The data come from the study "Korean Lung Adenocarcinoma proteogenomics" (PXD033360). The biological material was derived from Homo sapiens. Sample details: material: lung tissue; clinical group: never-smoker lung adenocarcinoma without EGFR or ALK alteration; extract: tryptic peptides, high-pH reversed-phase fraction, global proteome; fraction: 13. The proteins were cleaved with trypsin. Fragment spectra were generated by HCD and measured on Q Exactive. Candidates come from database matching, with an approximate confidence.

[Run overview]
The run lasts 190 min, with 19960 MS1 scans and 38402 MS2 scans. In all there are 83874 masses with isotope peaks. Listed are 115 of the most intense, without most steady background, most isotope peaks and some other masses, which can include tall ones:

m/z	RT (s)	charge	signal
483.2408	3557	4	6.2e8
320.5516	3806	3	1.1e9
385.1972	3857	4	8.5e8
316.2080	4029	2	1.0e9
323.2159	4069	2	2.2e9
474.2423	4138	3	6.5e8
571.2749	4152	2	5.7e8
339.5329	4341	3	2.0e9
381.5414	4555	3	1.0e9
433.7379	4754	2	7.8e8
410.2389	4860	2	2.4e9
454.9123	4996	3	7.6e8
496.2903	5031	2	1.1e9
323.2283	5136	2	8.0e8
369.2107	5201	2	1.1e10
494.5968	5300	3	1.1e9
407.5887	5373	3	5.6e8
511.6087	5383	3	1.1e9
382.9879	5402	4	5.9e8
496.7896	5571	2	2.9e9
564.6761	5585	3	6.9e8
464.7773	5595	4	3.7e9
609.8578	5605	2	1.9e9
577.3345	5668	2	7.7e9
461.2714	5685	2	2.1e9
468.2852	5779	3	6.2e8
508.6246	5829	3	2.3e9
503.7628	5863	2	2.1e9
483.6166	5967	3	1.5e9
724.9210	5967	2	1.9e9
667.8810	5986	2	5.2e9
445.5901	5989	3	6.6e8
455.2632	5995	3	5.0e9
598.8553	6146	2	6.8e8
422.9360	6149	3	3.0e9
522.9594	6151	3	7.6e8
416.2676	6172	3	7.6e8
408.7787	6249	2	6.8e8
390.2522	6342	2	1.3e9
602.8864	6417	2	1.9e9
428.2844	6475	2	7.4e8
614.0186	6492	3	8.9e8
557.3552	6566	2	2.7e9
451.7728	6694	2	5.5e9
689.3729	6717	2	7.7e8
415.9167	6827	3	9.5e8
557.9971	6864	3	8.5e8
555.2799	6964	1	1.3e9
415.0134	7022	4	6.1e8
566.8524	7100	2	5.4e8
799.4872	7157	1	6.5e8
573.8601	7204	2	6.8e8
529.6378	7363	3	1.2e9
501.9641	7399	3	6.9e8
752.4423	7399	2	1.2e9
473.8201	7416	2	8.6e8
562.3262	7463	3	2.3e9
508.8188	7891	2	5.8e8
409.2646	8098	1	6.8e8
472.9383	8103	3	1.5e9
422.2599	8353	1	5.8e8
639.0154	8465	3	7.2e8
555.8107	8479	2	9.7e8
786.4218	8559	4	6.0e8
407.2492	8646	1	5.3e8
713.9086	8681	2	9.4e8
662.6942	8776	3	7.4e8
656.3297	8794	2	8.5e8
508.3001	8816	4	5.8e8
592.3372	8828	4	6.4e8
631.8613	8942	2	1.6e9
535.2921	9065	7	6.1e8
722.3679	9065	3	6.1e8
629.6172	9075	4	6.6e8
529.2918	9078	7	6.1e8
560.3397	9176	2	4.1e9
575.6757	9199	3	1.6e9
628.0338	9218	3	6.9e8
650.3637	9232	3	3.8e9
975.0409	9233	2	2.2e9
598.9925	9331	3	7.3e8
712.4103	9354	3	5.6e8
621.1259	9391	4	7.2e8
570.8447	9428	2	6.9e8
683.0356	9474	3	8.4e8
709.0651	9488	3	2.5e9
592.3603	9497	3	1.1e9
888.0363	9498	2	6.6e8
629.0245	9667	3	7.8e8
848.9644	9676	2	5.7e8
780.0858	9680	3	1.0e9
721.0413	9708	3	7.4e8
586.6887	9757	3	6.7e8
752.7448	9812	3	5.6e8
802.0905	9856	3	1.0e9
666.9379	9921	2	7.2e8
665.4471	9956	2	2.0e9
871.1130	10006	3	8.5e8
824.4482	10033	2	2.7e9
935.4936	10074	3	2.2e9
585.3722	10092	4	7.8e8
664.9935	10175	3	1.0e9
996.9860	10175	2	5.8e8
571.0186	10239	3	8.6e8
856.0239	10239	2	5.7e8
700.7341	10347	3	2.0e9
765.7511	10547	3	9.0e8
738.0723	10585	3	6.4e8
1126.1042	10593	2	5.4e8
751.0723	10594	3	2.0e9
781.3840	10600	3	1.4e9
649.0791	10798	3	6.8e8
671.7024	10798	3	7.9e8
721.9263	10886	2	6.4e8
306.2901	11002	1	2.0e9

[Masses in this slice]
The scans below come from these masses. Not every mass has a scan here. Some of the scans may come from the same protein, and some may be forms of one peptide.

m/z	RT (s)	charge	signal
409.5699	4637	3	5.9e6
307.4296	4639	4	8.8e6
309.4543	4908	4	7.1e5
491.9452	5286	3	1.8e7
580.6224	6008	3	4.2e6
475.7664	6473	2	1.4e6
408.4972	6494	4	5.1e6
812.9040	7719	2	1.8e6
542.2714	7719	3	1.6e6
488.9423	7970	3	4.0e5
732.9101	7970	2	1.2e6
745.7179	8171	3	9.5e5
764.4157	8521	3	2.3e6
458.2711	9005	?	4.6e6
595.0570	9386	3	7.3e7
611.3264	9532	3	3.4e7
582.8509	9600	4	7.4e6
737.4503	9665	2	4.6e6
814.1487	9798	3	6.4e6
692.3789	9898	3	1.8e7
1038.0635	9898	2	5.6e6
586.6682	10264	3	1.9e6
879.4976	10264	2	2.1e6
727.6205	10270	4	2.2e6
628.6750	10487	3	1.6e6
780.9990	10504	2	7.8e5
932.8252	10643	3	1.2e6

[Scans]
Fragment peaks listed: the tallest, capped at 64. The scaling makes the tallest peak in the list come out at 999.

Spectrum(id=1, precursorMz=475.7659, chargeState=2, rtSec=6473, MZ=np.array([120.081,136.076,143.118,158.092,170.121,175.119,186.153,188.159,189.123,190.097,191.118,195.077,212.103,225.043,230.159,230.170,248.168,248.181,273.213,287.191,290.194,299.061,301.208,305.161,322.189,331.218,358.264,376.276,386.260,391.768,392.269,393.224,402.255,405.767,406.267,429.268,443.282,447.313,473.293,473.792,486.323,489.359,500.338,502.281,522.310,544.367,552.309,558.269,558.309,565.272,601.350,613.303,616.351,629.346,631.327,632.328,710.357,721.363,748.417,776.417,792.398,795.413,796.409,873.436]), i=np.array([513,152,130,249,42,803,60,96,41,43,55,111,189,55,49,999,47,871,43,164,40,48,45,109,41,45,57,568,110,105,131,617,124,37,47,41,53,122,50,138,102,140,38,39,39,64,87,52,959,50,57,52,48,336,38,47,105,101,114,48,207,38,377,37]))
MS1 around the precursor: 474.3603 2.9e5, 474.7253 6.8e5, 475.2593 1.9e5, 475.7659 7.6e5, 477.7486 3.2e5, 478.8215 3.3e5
Plausible peptides:
- [+229.1629]-GVGDAFR [98%]
Source protein: Integrin alpha-M (ITGAM, P11215)
Marked peaks:
y1: 175.119
y2: 322.189
y3: 393.224
y5: 565.272
b1: 287.191
b2: 386.260
b3: 443.282
b4: 558.309
b5: 629.346
b6: 776.417
y1-NH3: 158.092
y2-NH3: 305.161
a2: 358.264
a5: 601.350
a6: 748.417
F immonium: 120.081
whole tag: 230.170

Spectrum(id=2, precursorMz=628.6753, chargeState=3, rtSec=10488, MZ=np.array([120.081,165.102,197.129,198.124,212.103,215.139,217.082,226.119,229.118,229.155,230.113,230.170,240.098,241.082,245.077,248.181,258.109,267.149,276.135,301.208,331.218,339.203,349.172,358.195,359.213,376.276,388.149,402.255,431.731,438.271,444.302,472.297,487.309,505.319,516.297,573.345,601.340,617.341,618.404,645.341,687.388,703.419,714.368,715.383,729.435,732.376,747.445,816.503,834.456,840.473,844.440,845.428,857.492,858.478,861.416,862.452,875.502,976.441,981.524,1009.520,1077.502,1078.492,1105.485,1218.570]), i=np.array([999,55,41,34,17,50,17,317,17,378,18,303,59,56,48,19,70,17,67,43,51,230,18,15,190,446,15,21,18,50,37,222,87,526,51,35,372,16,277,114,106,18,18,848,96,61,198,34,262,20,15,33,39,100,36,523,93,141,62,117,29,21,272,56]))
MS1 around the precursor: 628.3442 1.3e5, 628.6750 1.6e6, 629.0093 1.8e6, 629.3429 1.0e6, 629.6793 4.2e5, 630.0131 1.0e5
Plausible peptides:
- [+229.1629]-ELENFFQELEK[+229.1629] [99%]
Source protein: Calretinin (CALB2, P22676)
Marked peaks:
y1: 376.276
y2: 505.319
y3: 618.404
y4: 747.445
y5: 875.502
b1: 359.213
b2: 472.297
b3: 601.340
b4: 715.383
b5: 862.452
b6: 1009.520
y2-H2O: 487.309
y4-H2O: 729.435
y5-H2O: 857.492
y5-NH3: 858.478
b5-H2O: 844.440
b5-NH3: 845.428
a1: 331.218
a2: 444.302
a3: 573.345
a4: 687.388
a5: 834.456
a6: 981.524
internal QE-CO: 230.113
internal QE-H2O: 240.098
internal QE: 258.109
internal FQ: 276.135
F immonium: 120.081
whole tag: 230.170

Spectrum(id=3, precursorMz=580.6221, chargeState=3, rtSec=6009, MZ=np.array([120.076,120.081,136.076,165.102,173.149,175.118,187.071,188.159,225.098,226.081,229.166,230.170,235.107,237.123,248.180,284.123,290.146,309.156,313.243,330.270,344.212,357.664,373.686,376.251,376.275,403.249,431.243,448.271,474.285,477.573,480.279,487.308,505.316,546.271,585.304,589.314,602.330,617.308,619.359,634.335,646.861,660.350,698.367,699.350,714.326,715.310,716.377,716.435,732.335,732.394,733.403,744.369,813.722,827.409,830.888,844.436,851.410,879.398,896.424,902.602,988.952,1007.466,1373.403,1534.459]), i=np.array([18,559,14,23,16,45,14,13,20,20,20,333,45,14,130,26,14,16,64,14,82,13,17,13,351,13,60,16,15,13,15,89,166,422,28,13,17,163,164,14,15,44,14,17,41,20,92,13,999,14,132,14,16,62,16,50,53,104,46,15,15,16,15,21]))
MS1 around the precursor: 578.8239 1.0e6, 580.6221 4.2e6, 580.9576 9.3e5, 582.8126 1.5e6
Plausible peptides:
- [+229.1629]-NSDADFQNNEK[+229.1629] [99%]
Source protein: E3 SUMO-protein ligase NSE2 (NSMCE2, Q96MF7)
Marked peaks:
y1: 376.275
y2: 505.316
y3: 619.359
y4: 733.403
b1: 344.212
b2: 431.243
b3: 546.271
b4: 617.308
b5: 732.335
b6: 879.398
b7: 1007.466
y2-H2O: 487.308
y3-NH3: 602.330
y4-NH3: 716.377
y5-NH3: 844.436
b5-H2O: 714.326
b5-NH3: 715.310
a2: 403.249
a4: 589.314
a6: 851.410
internal DA: 187.071
F immonium: 120.081
whole tag: 230.170

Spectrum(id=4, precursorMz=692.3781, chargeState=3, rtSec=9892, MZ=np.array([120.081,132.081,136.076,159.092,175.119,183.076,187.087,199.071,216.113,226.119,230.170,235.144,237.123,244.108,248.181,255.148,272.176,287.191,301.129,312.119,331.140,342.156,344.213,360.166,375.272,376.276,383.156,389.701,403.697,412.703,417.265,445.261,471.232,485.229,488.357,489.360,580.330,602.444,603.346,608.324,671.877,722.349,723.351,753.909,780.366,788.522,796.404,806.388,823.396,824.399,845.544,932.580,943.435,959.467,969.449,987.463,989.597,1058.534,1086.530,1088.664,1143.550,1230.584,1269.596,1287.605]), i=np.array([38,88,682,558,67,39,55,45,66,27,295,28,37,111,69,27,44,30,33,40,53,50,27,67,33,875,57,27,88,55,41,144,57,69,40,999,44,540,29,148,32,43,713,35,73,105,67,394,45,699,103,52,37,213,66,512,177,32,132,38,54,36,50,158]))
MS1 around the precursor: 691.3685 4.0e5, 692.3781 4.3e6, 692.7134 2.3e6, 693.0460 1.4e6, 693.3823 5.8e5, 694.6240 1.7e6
Plausible peptides:
- [+229.1629]-GGTYDTYVGSGWLIK[+229.1629] [99%]
Source protein: Peptidyl-prolyl cis-trans isomerase FKBP10 (FKBP10, Q96AY3)
Marked peaks:
y1: 376.276
y2: 489.360
y3: 602.444
y4: 788.522
y5: 845.544
y6: 932.580
y7: 989.597
y8: 1088.664
b1: 287.191
b2: 344.213
b3: 445.261
b4: 608.324
b5: 723.351
b6: 824.399
b7: 987.463
b8: 1086.530
b9: 1143.550
b10: 1230.584
b11: 1287.605
b6-H2O: 806.388
b7-H2O: 969.449
b11-H2O: 1269.596
a3: 417.265
a4: 580.330
a6: 796.404
a7: 959.467
a8: 1058.534
internal GW-CO: 216.113
internal GW: 244.108
internal SGW: 331.140
Y immonium: 136.076
W immonium: 159.092
whole tag: 230.170

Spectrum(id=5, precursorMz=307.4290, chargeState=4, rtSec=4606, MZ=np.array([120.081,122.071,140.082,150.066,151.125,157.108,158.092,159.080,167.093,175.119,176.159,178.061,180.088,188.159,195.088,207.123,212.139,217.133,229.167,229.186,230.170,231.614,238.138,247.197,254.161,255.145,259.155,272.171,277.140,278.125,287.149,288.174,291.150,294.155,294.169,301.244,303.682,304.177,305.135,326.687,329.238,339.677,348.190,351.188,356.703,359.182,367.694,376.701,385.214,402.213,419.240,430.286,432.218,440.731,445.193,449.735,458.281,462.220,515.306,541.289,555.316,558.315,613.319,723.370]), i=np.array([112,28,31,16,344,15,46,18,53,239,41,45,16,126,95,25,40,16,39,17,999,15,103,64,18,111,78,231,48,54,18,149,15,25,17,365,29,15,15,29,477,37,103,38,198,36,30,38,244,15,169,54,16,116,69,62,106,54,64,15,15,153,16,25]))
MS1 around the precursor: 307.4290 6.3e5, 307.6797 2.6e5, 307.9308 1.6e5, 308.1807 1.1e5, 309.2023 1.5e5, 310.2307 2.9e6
Plausible peptides:
- [+229.1629]-VEGHRFPR [99%]
Source protein: Aminoacylase-1 (ACY1, Q03154)
Marked peaks:
y1: 175.119
y2: 272.171
y3: 419.240
y4++: 288.174
y5++: 356.703
y5+++: 238.138
y6++: 385.214
y7++: 449.735
b1: 329.238
b2: 458.281
b3: 515.306
b4++: 326.687
y1-H2O: 157.108
y1-NH3: 158.092
y2-H2O: 254.161
y2-NH3: 255.145
y3-NH3: 402.213
y4-NH3: 558.315
y5-NH3++: 348.190
y6-NH3++: 376.701
y7-H2O++: 440.731
a1: 301.244
a2: 430.286
internal GH-CO: 167.093
internal GH: 195.088
internal HR: 294.169
internal RF: 304.177
internal GHR: 351.188
F immonium: 120.081
whole tag: 230.170

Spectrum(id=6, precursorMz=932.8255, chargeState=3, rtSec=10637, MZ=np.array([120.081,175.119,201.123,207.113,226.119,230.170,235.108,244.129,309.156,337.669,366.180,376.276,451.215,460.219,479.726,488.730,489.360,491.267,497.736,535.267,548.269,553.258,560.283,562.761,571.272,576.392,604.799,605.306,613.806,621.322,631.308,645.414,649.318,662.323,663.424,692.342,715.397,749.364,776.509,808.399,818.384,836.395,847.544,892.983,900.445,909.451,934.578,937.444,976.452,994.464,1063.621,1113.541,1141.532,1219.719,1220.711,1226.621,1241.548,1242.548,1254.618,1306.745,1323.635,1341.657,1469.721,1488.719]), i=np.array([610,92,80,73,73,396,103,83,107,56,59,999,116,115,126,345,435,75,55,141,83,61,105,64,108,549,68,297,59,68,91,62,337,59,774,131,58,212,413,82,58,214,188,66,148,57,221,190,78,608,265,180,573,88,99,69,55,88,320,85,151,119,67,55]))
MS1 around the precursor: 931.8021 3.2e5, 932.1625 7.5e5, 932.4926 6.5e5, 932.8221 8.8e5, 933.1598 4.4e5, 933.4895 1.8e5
Plausible peptides:
- [+229.1629]-SSSNSGSTGFISFSGVESALSSLK[+229.1629] as its M+2 isotope [99%]
Source protein: E3 SUMO-protein ligase NSE2 (NSMCE2, Q96MF7)
Marked peaks:
y1: 376.276
y2: 489.360
y3: 576.392
y4: 663.424
y5: 776.509
y6: 847.544
y7: 934.578
y8: 1063.621
y10: 1219.719
y11: 1306.745
b3: 491.267
b4: 605.306
b5: 692.342
b6: 749.364
b7: 836.395
b8: 937.444
b9: 994.464
b10: 1141.532
b11: 1254.618
b12: 1341.657
b13: 1488.719
y4-H2O: 645.414
b7-H2O: 818.384
b9-H2O: 976.452
b12-H2O: 1323.635
a7: 808.399
a8: 909.451
a10: 1113.541
a11: 1226.621
internal IS: 201.123
internal SF-CO: 207.113
internal SGV-H2O: 226.119
internal SF: 235.108
internal SGV: 244.129
F immonium: 120.081
whole tag: 230.170

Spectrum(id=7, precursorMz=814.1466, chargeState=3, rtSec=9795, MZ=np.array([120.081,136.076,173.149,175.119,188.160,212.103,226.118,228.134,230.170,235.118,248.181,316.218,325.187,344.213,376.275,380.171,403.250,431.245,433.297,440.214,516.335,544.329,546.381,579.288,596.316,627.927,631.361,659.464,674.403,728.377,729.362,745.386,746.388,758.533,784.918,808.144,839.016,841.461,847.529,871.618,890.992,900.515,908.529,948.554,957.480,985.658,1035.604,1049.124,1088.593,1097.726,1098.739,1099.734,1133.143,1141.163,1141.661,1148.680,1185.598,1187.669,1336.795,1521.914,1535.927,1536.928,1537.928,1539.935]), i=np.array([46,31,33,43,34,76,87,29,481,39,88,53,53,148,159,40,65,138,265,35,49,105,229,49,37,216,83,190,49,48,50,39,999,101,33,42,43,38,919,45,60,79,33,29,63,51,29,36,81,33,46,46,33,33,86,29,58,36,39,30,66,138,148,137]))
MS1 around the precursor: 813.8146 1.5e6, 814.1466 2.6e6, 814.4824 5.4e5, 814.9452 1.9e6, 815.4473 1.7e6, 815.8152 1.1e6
Plausible peptides:
- [+229.1629]-NSLSDPNIDRINLVILGK[+229.1629] as its M+1 isotope [99%]
Source protein: Rho GTPase-activating protein 35 (ARHGAP35, Q9NRY4)
Marked peaks:
y1: 376.275
y2: 433.297
y3: 546.381
y4: 659.464
y5: 758.533
y6: 871.618
y7: 985.658
y8: 1098.739
y9++: 627.927
y13++: 847.529
y15++: 948.554
b1: 344.213
b2: 431.245
b3: 544.329
b4: 631.361
b5: 746.388
b7: 957.480
b9: 1185.598
b12++: 784.918
b13++: 841.461
b14++: 890.992
y13-NH3++: 839.016
b5-H2O: 728.377
b5-NH3: 729.362
a1: 316.218
a2: 403.250
a3: 516.335
parent-NH3+++: 808.144
internal PN: 212.103
internal NI: 228.134
internal PNI: 325.187
internal DPNI: 440.214
internal PNIDR: 596.316
whole tag: 230.170
y8 isotope: 1099.734

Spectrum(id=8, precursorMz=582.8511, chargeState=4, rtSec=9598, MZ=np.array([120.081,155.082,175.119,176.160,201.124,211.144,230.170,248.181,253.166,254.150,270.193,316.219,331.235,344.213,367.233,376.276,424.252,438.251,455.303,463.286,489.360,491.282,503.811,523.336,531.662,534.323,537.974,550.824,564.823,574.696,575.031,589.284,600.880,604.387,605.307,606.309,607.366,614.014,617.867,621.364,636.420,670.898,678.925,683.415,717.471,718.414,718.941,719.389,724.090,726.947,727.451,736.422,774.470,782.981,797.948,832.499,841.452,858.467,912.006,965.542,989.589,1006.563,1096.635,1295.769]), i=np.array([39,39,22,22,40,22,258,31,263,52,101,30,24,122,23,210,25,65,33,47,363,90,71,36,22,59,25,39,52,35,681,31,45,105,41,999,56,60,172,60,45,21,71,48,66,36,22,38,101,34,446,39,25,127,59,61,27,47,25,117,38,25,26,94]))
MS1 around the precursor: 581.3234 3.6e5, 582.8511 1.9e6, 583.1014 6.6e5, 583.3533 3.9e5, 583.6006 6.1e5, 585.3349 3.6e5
Plausible peptides:
- [+229.1629]-NFDLRPGVIVRDLDLK[+229.1629] [99%]
Source protein: S-adenosylmethionine synthase isoform type-2 (MAT2A, P31153) (or a close relative)
Marked peaks:
y1: 376.276
y2: 489.360
y3: 604.387
y4: 717.471
y5: 832.499
y8++: 600.880
y10++: 678.925
y11++: 727.451
y13+++: 575.031
b1: 344.213
b2: 491.282
b3: 606.309
b4: 719.389
b5++: 438.251
b8++: 564.823
b9++: 621.364
b10++: 670.898
b12+++: 537.974
b14+++: 614.014
y11-NH3++: 718.941
b3-NH3: 589.284
b5-NH3: 858.467
b12-NH3++: 797.948
b14-NH3++: 912.006
a1: 316.219
a2: 463.286
internal PG: 155.082
internal PGV: 254.150
internal LR: 270.193
internal PGVI: 367.233
F immonium: 120.081
whole tag: 230.170

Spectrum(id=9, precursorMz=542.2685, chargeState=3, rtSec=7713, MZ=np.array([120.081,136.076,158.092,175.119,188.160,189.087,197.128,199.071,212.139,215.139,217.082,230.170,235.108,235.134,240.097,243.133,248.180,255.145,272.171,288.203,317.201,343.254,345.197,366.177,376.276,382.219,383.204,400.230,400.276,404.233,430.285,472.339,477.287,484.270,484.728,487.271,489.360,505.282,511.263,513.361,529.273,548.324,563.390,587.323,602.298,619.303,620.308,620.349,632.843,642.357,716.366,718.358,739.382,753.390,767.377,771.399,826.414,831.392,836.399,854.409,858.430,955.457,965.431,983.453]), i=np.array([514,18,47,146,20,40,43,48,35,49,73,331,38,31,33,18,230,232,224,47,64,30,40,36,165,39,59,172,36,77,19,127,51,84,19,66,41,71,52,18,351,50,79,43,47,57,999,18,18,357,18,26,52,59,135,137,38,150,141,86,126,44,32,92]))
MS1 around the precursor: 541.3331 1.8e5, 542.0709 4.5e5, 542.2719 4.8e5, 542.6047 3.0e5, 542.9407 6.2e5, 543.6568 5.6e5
Plausible peptides:
- [+229.1629]-SSTDFSELEQPR [90%]
Source protein: Leucine zipper protein 1 (LUZP1, Q86V48)
Marked peaks:
y1: 175.119
y2: 272.171
y3: 400.230
y4: 529.273
y5: 642.357
y6: 771.399
y7: 858.430
b1: 317.201
b2: 404.233
b3: 505.282
b4: 620.308
b5: 767.377
b6: 854.409
b7: 983.453
y1-NH3: 158.092
y2-NH3: 255.145
y3-H2O: 382.219
y3-NH3: 383.204
y4-H2O: 511.263
y6-H2O: 753.390
b3-H2O: 487.271
b4-H2O: 602.298
b6-H2O: 836.399
a3: 477.287
a5: 739.382
a6: 826.414
a7: 955.457
internal ST: 189.087
internal TD-H2O: 199.071
internal EL-CO: 215.139
internal TD: 217.082
internal FS: 235.108
internal EL: 243.133
F immonium: 120.081
whole tag: 230.170

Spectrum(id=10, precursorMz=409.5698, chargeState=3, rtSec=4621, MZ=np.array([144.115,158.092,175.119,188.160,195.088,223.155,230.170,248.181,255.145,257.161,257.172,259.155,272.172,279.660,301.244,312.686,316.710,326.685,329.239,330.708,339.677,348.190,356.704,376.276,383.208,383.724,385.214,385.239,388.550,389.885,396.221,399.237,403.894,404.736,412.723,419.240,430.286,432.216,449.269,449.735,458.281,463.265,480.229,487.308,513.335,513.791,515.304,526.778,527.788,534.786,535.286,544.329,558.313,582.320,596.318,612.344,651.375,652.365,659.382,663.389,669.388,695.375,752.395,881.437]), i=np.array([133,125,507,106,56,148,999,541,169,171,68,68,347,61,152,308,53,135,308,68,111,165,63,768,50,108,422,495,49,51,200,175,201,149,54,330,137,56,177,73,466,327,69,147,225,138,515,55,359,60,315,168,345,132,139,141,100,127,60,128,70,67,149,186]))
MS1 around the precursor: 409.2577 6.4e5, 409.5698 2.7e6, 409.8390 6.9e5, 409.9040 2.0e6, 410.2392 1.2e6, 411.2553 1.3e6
Same neutral mass as scan 5, in a different charge state and at about the same time. The peaks in common include scan 5's b3, b4++, y1, y2, y3, y5++, y6++ and y7++.
Plausible peptides:
- [+229.1629]-VEGHRFPR [99%]
Source protein: Aminoacylase-1 (ACY1, Q03154)
Marked peaks:
y1: 175.119
y2: 272.172
y3: 419.240
y5++: 356.704
y6++: 385.214
y7++: 449.735
b1: 329.239
b2: 458.281
b3: 515.304
b4: 652.365
b4++: 326.685
b5++: 404.736
y1-NH3: 158.092
y2-NH3: 255.145
y4-NH3: 558.313
y4-NH3++: 279.660
y5-NH3: 695.375
y5-NH3++: 348.190
y6-NH3: 752.395
y7-NH3: 881.437
b5-NH3++: 396.221
a1: 301.244
a2: 430.286
a3: 487.308
parent-NH3+++: 403.894
internal GH: 195.088
internal EGHR: 480.229
whole tag: 230.170

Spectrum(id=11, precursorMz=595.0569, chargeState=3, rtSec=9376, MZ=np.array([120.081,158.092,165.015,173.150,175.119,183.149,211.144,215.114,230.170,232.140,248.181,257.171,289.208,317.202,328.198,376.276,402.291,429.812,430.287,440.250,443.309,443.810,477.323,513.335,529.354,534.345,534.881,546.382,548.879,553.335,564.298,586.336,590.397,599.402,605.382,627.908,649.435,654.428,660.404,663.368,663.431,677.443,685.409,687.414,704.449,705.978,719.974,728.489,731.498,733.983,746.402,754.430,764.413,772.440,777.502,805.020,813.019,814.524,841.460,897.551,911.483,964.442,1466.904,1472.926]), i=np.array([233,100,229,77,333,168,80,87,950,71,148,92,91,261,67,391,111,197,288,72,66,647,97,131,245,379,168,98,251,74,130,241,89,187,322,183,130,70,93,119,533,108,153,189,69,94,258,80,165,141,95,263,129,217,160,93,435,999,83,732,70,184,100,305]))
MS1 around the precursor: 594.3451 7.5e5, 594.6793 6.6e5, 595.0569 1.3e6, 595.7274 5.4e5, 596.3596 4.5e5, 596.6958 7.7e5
Plausible peptides:
- [+229.1629]-SLVK[+229.1629]PITQLLGR [99%]
Source protein: Integrin alpha-M (ITGAM, P11215)
Marked peaks:
y1: 175.119
y2: 232.140
y6: 687.414
y8: 897.551
y9++: 627.908
y10++: 677.443
y11++: 733.983
b1: 317.202
b2: 430.287
b3: 529.354
b4++: 443.810
b6++: 548.879
b7++: 599.402
b8++: 663.431
b9++: 719.974
b11++: 805.020
y1-NH3: 158.092
y2-NH3: 215.114
y3-NH3: 328.198
b7-H2O++: 590.397
b8-H2O++: 654.428
a1: 289.208
a2: 402.291
internal PITQ: 440.250
internal PITQL: 553.335
whole tag: 230.170

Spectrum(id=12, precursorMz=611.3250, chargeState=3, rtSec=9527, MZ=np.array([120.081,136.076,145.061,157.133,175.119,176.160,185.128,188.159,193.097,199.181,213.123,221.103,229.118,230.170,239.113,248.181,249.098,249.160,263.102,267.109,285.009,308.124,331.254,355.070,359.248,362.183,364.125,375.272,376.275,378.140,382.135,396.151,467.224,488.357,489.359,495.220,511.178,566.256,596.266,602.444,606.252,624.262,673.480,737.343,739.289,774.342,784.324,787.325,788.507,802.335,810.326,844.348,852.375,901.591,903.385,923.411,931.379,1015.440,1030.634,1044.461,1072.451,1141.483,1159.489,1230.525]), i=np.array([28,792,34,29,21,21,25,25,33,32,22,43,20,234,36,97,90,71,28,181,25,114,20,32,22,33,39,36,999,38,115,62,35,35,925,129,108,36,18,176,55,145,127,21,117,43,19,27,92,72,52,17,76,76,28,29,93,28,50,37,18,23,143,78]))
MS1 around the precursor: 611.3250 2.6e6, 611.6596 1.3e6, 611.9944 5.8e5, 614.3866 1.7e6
Plausible peptides:
- SGYIDEHELDALLK[+229.1629] [99%]
Source protein: Calretinin (CALB2, P22676)
Marked peaks:
y1: 376.275
y2: 489.359
y3: 602.444
y4: 673.480
y5: 788.507
y6: 901.591
y7: 1030.634
b2: 145.061
b3: 308.124
b7: 802.335
b8: 931.379
b9: 1044.461
b10: 1159.489
b11: 1230.525
y1-NH3: 359.248
b7-H2O: 784.324
b10-H2O: 1141.483
a7: 774.342
a8: 903.385
internal AL-CO: 157.133
internal AL: 185.128
internal ID: 229.118
internal EH-CO: 239.113
internal EH-H2O: 249.098
internal EH: 267.109
internal DEH-H2O: 364.125
internal EHE-H2O: 378.140
internal DEH: 382.135
internal EHE: 396.151
internal IDEH: 495.220
internal DEHE: 511.178
Y immonium: 136.076
whole tag: 230.170

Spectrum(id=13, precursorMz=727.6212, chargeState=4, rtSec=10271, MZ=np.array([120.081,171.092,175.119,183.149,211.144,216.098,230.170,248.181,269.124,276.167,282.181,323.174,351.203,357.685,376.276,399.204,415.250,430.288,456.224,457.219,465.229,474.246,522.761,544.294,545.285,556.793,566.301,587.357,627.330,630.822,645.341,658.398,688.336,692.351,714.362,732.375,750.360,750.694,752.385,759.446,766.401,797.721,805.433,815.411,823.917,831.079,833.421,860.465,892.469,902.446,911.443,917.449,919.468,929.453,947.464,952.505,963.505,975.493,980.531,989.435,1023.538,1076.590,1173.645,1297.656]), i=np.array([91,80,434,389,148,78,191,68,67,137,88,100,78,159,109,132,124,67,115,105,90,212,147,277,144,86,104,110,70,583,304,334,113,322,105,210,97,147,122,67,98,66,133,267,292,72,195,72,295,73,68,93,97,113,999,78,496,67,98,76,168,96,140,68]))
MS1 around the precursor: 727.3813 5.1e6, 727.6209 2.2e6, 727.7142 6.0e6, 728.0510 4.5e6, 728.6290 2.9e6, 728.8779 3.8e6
Plausible peptides:
- [+229.1629]-SLLDTLREVC[+57.0215]DDERDC[+57.0215]IAVLER as its M+1 isotope [99%]
Source protein: Serine/threonine-protein phosphatase 4 regulatory subunit 1 (PPP4R1, Q8TF05)
Marked peaks:
y1: 175.119
y5: 587.357
y7: 860.465
y8: 975.493
y9++: 566.301
y10++: 630.822
y11++: 688.336
y18+++: 750.360
b2: 430.288
b4: 658.398
b5: 759.446
b11++: 766.401
b12++: 823.917
b18+++: 797.721
b12-NH3++: 815.411
whole tag: 230.170
y18+++ isotope: 750.694

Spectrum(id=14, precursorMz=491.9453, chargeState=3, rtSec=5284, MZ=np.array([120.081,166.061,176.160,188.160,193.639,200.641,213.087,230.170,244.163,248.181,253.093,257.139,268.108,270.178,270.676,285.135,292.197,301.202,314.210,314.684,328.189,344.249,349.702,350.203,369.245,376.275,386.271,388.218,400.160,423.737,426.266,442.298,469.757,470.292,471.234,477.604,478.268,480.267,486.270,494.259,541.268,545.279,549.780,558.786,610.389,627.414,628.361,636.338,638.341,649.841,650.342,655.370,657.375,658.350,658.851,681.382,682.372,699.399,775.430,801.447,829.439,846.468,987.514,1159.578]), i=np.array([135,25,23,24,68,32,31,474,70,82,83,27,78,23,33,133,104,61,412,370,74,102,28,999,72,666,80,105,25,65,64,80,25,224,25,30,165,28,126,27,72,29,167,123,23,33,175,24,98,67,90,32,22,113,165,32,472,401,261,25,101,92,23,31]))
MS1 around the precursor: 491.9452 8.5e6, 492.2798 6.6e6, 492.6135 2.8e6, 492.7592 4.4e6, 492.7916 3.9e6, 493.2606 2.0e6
Plausible peptides:
- [+229.1629]-RTPDFHDK[+229.1629] [98%]
Source protein: Cytochrome c oxidase subunit 7B, mitochondrial (COX7B, P24311)
Marked peaks:
y1: 376.275
y3: 628.361
y3++: 314.684
y4: 775.430
y4++: 388.218
y6: 987.514
y6++: 494.259
b1: 386.271
b1++: 193.639
b2++: 244.163
b4: 699.399
b4++: 350.203
b5: 846.468
b5++: 423.737
b7++: 549.780
b2-NH3: 470.292
b4-H2O: 681.382
b4-NH3: 682.372
b5-NH3: 829.439
b7-NH3++: 541.268
parent-NH3+++: 486.270
internal PD: 213.087
internal HD: 253.093
internal FH-CO: 257.139
internal FH: 285.135
internal DFH: 400.160
F immonium: 120.081
whole tag: 230.170

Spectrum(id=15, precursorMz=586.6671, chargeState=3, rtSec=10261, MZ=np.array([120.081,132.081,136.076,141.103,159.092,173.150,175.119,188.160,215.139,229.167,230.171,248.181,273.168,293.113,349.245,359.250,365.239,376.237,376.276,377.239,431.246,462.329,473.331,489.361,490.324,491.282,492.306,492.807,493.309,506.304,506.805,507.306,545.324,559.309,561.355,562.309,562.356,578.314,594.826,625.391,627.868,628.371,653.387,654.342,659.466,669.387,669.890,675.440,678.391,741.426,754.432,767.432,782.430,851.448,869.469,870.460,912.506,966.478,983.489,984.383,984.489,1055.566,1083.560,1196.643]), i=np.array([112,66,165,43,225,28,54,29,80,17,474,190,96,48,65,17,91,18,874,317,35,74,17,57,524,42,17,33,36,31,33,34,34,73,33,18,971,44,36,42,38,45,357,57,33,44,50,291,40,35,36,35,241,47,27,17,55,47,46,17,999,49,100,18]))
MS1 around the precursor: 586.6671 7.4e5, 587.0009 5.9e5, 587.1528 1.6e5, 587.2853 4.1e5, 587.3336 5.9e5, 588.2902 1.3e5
Plausible peptides:
- [+229.1629]-FIYESDVLWK[+229.1629] [99%]
Source protein: Nicotinamide/nicotinic acid mononucleotide adenylyltransferase 1 (NMNAT1, Q9HAN9)
Marked peaks:
y1: 376.276
y2: 562.356
y3: 675.440
b1: 377.239
b2: 490.324
b3: 653.387
b4: 782.430
b5: 869.469
b6: 984.489
b7: 1083.560
b8: 1196.643
y1-NH3: 359.250
y2-NH3: 545.324
y2-NH3++: 273.168
b5-H2O: 851.448
b6-H2O: 966.478
a1: 349.245
a2: 462.329
a3: 625.391
a4: 754.432
a7: 1055.566
internal YE: 293.113
F immonium: 120.081
Y immonium: 136.076
W immonium: 159.092
whole tag: 230.171

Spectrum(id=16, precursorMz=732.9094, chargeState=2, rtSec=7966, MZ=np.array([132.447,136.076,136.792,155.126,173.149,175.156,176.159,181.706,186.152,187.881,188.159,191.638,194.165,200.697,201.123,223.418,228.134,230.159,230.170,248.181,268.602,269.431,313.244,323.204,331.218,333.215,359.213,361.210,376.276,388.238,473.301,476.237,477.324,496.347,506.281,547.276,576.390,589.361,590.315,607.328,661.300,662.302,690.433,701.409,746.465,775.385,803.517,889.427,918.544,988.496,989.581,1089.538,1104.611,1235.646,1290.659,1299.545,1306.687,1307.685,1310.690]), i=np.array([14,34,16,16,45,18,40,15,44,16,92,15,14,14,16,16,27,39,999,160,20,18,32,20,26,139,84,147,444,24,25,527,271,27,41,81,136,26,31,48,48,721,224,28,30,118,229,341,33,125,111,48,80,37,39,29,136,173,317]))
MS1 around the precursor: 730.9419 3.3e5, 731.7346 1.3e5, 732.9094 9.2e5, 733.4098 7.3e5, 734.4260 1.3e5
Plausible peptides:
- [+229.1629]-MDADINVTK[+229.1629] [99%]
Source protein: Formin-binding protein 1 (FNBP1, Q96RU3)
Marked peaks:
y1: 376.276
y2: 477.324
y3: 576.390
y4: 690.433
y5: 803.517
y6: 918.544
y7: 989.581
y8: 1104.611
b1: 361.210
b2: 476.237
b3: 547.276
b4: 662.302
b5: 775.385
b6: 889.427
b7: 988.496
b8: 1089.538
a1: 333.215
internal VT: 201.123
internal IN: 228.134
whole tag: 230.170

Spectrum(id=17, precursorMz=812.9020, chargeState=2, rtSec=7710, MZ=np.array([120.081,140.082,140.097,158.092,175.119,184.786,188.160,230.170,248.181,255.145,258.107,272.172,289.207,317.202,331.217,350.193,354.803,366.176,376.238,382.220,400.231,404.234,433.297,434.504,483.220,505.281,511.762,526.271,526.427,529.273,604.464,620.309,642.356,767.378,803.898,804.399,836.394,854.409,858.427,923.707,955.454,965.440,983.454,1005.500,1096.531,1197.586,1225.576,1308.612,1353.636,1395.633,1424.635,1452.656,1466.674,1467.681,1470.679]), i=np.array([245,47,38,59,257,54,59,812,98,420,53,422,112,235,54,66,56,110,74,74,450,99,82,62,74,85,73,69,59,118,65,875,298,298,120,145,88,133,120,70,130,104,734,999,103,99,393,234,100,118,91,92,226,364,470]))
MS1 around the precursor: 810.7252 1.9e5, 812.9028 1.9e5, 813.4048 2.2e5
Same neutral mass as scan 9, in a different charge state and at about the same time. The peaks in common include that scan's b6, b7, y1, y2, y3, y4, y5 and y7.
Plausible peptides:
- [+229.1629]-SSTDFSELEQPR [99%]
Source protein: Leucine zipper protein 1 (LUZP1, Q86V48)
Marked peaks:
y1: 175.119
y2: 272.172
y3: 400.231
y4: 529.273
y5: 642.356
y7: 858.427
y8: 1005.500
y11: 1308.612
b1: 317.202
b2: 404.234
b3: 505.281
b4: 620.309
b5: 767.378
b6: 854.409
b7: 983.454
b8: 1096.531
b9: 1225.576
b10: 1353.636
y1-NH3: 158.092
y2-NH3: 255.145
y3-H2O: 382.220
b6-H2O: 836.394
b7-H2O: 965.440
a1: 289.207
a2: 376.238
a7: 955.454
a9: 1197.586
parent-H2O++: 803.898
internal EQ: 258.107
F immonium: 120.081
whole tag: 230.170
parent-H2O++ isotope: 804.399

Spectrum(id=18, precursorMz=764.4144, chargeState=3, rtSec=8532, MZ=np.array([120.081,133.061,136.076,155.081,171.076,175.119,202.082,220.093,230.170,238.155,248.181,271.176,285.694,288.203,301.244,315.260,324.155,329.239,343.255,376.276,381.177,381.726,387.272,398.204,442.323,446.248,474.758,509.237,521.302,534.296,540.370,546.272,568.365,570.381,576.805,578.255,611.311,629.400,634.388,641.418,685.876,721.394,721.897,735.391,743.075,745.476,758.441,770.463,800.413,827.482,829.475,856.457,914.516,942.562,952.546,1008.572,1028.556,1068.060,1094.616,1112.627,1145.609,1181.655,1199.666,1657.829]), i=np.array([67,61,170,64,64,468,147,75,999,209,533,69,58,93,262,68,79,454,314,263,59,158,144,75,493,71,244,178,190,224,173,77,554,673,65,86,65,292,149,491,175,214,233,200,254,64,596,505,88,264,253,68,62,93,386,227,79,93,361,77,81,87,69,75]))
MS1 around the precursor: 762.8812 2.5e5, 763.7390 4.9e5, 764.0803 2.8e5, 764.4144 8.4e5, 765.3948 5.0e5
Plausible peptides:
- [+229.1629]-VIQAEGSNSSM[+15.9949]LAEIEVLR [90%]
Source protein: Leucine zipper protein 1 (LUZP1, Q86V48)
Marked peaks:
y1: 175.119
y2: 288.203
y3: 387.272
y5: 629.400
y6: 758.441
y7: 829.475
y8: 942.562
b1: 329.239
b2: 442.323
b3: 570.381
b4: 641.418
b5: 770.463
b6: 827.482
b7: 914.516
b8: 1028.556
y2-NH3: 271.176
y10-CH4SO: 1112.627
y11-CH4SO: 1199.666
y16-CH4SO: 1657.829
a1: 301.244
parent-CH4SO+++: 743.075
whole tag: 230.170

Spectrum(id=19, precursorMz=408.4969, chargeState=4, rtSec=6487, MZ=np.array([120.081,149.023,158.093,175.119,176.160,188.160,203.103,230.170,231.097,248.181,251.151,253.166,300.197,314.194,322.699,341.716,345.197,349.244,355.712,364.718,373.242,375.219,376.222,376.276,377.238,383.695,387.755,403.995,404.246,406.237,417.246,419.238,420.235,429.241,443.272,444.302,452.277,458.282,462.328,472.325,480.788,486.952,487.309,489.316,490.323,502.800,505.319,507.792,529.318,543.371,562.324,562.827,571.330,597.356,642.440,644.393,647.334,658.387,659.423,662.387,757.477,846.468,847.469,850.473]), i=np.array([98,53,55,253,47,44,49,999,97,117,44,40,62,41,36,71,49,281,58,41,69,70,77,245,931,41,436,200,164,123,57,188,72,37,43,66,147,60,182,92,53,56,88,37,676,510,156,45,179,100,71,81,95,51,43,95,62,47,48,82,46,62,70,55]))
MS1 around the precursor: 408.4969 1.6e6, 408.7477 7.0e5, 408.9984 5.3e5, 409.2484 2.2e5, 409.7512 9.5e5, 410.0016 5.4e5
Plausible peptides:
- [+229.1629]-FLHTEIREK[+229.1629] [99%]
Source protein: Presequence protease, mitochondrial (PITRM1, Q5JRX3)
Marked peaks:
y1: 376.276
y2: 505.319
y2++: 253.166
y4++: 387.755
y5++: 452.277
y6++: 502.800
y7++: 571.330
b1: 377.238
b2: 490.323
b3++: 314.194
b4++: 364.718
b5++: 429.241
b7+++: 376.222
b8+++: 419.238
y2-H2O: 487.309
y3-NH3: 644.393
y3-NH3++: 322.699
y4-NH3: 757.477
y5-H2O++: 443.272
y7-H2O++: 562.324
b4-H2O++: 355.712
b5-H2O++: 420.235
a1: 349.244
a2: 462.328
parent-H2O++++: 403.995
internal TE-CO: 203.103
internal TE: 231.097
internal LH: 251.151
F immonium: 120.081
whole tag: 230.170
parent-H2O++++ isotope: 404.246
y7-H2O++ isotope: 562.827

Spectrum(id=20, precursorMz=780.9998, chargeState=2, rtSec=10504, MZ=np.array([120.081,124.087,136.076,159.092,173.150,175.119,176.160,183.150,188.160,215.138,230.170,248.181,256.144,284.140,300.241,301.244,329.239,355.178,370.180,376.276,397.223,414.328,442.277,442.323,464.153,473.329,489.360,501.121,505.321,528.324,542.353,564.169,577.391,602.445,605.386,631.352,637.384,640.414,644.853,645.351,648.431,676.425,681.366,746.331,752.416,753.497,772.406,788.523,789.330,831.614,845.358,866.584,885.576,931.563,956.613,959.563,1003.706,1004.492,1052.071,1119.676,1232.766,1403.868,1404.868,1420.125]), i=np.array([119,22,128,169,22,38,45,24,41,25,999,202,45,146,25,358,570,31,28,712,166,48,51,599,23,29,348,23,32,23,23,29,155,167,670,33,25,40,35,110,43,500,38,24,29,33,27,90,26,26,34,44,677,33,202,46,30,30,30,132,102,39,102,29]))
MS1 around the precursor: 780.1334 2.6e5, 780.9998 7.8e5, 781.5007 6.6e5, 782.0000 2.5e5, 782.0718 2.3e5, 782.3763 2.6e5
Plausible peptides:
- [+229.1629]-VLYAPWLLK[+229.1629] [99%]
Source protein: Major facilitator superfamily domain-containing protein 3 (MFSD3, Q96ES6)
Marked peaks:
y1: 376.276
y2: 489.360
y3: 602.445
y4: 788.523
y5: 885.576
y6: 956.613
y7: 1119.676
y8: 1232.766
b1: 329.239
b2: 442.323
b3: 605.386
b4: 676.425
b6: 959.563
a1: 301.244
a2: 414.328
a3: 577.391
a4: 648.431
a6: 931.563
internal PW-CO: 256.144
internal PW: 284.140
internal APW: 355.178
internal PWL: 397.223
Y immonium: 136.076
W immonium: 159.092
whole tag: 230.170

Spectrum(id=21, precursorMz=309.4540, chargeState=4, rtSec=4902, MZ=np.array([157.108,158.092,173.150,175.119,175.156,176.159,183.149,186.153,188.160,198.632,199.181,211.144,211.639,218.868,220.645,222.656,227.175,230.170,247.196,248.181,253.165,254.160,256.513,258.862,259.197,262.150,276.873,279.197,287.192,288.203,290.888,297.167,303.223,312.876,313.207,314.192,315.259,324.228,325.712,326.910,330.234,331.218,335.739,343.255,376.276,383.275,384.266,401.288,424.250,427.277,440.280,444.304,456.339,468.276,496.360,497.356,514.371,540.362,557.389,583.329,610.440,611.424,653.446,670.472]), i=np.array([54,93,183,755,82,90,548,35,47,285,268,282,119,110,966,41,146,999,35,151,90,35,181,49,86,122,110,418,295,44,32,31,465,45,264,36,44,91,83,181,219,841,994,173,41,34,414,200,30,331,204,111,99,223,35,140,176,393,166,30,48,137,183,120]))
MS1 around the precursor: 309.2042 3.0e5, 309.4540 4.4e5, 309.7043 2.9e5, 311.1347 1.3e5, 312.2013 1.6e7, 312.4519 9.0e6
Plausible peptides:
- [+229.1629]-THPLLLRR [75%]
- [+229.1629]-THPLLIRR [20%]
Source protein: DmX-like protein 1 (DMXL1, Q9Y485) (or a close relative)
Marked peaks (best match):
y1: 175.119
y3: 444.304
y3++: 222.656
y4: 557.389
y4++: 279.197
y5: 670.472
y5++: 335.739
y6++: 384.266
y6+++: 256.513
b1: 331.218
b2: 468.276
y1-H2O: 157.108
y1-NH3: 158.092
y2-H2O: 313.207
y2-NH3: 314.192
y3-NH3: 427.277
y4-NH3: 540.362
y5-NH3: 653.446
a1: 303.223
a2: 440.280
internal PL-CO: 183.149
internal LL-CO: 199.181
internal PL: 211.144
internal LL: 227.175
internal PLL: 324.228
internal LLR: 383.275
internal LLLR: 496.360
whole tag: 230.170

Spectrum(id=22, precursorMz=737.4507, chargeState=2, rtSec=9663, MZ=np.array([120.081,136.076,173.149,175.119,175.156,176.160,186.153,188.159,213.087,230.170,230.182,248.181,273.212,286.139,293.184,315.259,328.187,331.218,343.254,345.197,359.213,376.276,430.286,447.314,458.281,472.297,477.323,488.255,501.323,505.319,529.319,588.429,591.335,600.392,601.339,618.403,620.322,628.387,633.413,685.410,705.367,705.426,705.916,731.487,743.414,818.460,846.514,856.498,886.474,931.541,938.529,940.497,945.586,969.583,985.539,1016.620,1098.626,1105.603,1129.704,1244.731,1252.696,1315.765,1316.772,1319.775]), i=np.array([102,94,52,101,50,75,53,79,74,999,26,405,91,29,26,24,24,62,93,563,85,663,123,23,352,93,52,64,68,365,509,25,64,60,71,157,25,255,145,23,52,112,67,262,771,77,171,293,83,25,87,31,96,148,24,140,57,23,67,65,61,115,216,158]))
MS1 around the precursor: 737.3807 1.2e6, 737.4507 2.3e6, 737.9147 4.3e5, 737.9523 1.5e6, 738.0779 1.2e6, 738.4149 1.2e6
Plausible peptides:
- [+229.1629]-DLAVDLIEK[+229.1629] [99%]
Source protein: Zinc finger ZZ-type and EF-hand domain-containing protein 1 (ZZEF1, O43149)
Marked peaks:
y1: 376.276
y2: 505.319
y3: 618.403
y4: 731.487
y5: 846.514
y6: 945.586
y7: 1016.620
y8: 1129.704
b1: 345.197
b2: 458.281
b3: 529.319
b4: 628.387
b5: 743.414
b6: 856.498
b7: 969.583
b8: 1098.626
y3-H2O: 600.392
a2: 430.286
a3: 501.323
internal AVD: 286.139
internal VDL: 328.187
whole tag: 230.170

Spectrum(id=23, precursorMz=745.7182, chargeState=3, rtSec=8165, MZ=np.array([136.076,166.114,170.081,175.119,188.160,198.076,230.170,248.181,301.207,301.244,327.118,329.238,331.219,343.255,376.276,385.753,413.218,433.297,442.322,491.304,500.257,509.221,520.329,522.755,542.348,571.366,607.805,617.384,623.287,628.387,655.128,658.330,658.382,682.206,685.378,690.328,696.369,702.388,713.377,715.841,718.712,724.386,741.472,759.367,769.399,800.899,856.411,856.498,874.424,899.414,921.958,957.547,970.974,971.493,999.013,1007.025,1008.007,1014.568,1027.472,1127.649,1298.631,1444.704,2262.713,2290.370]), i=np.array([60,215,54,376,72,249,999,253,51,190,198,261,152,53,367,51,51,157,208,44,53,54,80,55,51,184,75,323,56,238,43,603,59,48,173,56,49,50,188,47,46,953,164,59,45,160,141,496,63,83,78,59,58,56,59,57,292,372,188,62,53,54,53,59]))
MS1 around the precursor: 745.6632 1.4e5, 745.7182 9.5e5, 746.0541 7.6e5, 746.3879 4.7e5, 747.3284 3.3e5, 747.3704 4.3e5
Plausible peptides:
- [+229.1629]-VIEGLDTGLQGM[+15.9949]C[+57.0215]VGERR [99%]
Source protein: Peptidyl-prolyl cis-trans isomerase FKBP10 (FKBP10, Q96AY3)
Marked peaks:
y1: 175.119
y2: 331.219
y2++: 166.114
y12++: 690.328
b1: 329.238
b2: 442.322
b3: 571.366
b4: 628.387
b5: 741.472
b6: 856.498
b7: 957.547
b8: 1014.568
b9: 1127.649
y4-NH3: 500.257
y12-CH4SO++: 658.330
a1: 301.244
parent-CH4SO+++: 724.386
whole tag: 230.170

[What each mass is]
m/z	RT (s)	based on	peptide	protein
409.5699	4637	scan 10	[+229.1629]-VEGHRFPR	ACY1
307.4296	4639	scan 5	[+229.1629]-VEGHRFPR	ACY1
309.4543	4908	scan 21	[+229.1629]-THPLLLRR (I or L uncertain)	DMXL1 (or a close relative)
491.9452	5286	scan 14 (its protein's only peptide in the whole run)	[+229.1629]-RTPDFHDK[+229.1629]	COX7B (rests on one peptide)
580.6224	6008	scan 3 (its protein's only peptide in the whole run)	[+229.1629]-NSDADFQNNEK[+229.1629]	NSMCE2 (rests on one peptide)
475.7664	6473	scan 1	[+229.1629]-GVGDAFR	ITGAM
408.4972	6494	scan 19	[+229.1629]-FLHTEIREK[+229.1629]	PITRM1
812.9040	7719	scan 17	[+229.1629]-SSTDFSELEQPR	LUZP1
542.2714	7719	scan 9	[+229.1629]-SSTDFSELEQPR	LUZP1
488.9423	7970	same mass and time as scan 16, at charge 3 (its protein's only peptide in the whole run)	[+229.1629]-MDADINVTK[+229.1629]	FNBP1 (rests on one peptide)
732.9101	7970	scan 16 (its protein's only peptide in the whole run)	[+229.1629]-MDADINVTK[+229.1629]	FNBP1 (rests on one peptide)
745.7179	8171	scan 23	[+229.1629]-VIEGLDTGLQGM[+15.9949]C[+57.0215]VGERR	FKBP10
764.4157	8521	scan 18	[+229.1629]-VIQAEGSNSSM[+15.9949]LAEIEVLR	LUZP1
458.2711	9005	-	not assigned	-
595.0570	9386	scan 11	[+229.1629]-SLVK[+229.1629]PITQLLGR	ITGAM
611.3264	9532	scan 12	SGYIDEHELDALLK[+229.1629]	CALB2
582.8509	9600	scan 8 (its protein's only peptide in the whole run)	[+229.1629]-NFDLRPGVIVRDLDLK[+229.1629]	MAT2A (or a close relative) (rests on one peptide)
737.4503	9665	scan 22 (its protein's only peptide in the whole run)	[+229.1629]-DLAVDLIEK[+229.1629]	ZZEF1 (rests on one peptide)
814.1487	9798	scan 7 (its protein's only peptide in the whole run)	[+229.1629]-NSLSDPNIDRINLVILGK[+229.1629] as its M+1 isotope	ARHGAP35 (rests on one peptide)
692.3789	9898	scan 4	[+229.1629]-GGTYDTYVGSGWLIK[+229.1629]	FKBP10
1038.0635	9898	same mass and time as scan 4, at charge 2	[+229.1629]-GGTYDTYVGSGWLIK[+229.1629]	FKBP10
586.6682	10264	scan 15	[+229.1629]-FIYESDVLWK[+229.1629]	NMNAT1
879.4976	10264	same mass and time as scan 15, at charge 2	[+229.1629]-FIYESDVLWK[+229.1629]	NMNAT1
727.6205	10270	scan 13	[+229.1629]-SLLDTLREVC[+57.0215]DDERDC[+57.0215]IAVLER as its M+1 isotope	PPP4R1
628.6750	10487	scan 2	[+229.1629]-ELENFFQELEK[+229.1629]	CALB2
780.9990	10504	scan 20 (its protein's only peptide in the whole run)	[+229.1629]-VLYAPWLLK[+229.1629]	MFSD3 (rests on one peptide)
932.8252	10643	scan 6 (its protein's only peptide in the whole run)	[+229.1629]-SSSNSGSTGFISFSGVESALSSLK[+229.1629] as its M+2 isotope	NSMCE2 (rests on one peptide)

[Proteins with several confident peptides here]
- Scans 1 and 11: 2 peptides of Integrin alpha-M (ITGAM, P11215). These scans cover residues 213-224 and 286-292 of its 1152 residues.
- Scans 2 and 12: 2 peptides of Calretinin (CALB2, P22676). These scans cover residues 40-50 and 212-225 of its 271 residues.
- Scans 3 and 6: 2 peptides of E3 SUMO-protein ligase NSE2 (NSMCE2, Q96MF7). These scans cover residues 5-28 and 115-125 of its 247 residues.
- Scans 4 and 23: 2 peptides of Peptidyl-prolyl cis-trans isomerase FKBP10 (FKBP10, Q96AY3). These scans cover residues 198-212 and 435-452 of its 582 residues.
- Scans 9, 17 and 18: 2 peptides of Leucine zipper protein 1 (LUZP1, Q86V48). These scans cover residues 51-69 and 956-967 of its 1076 residues.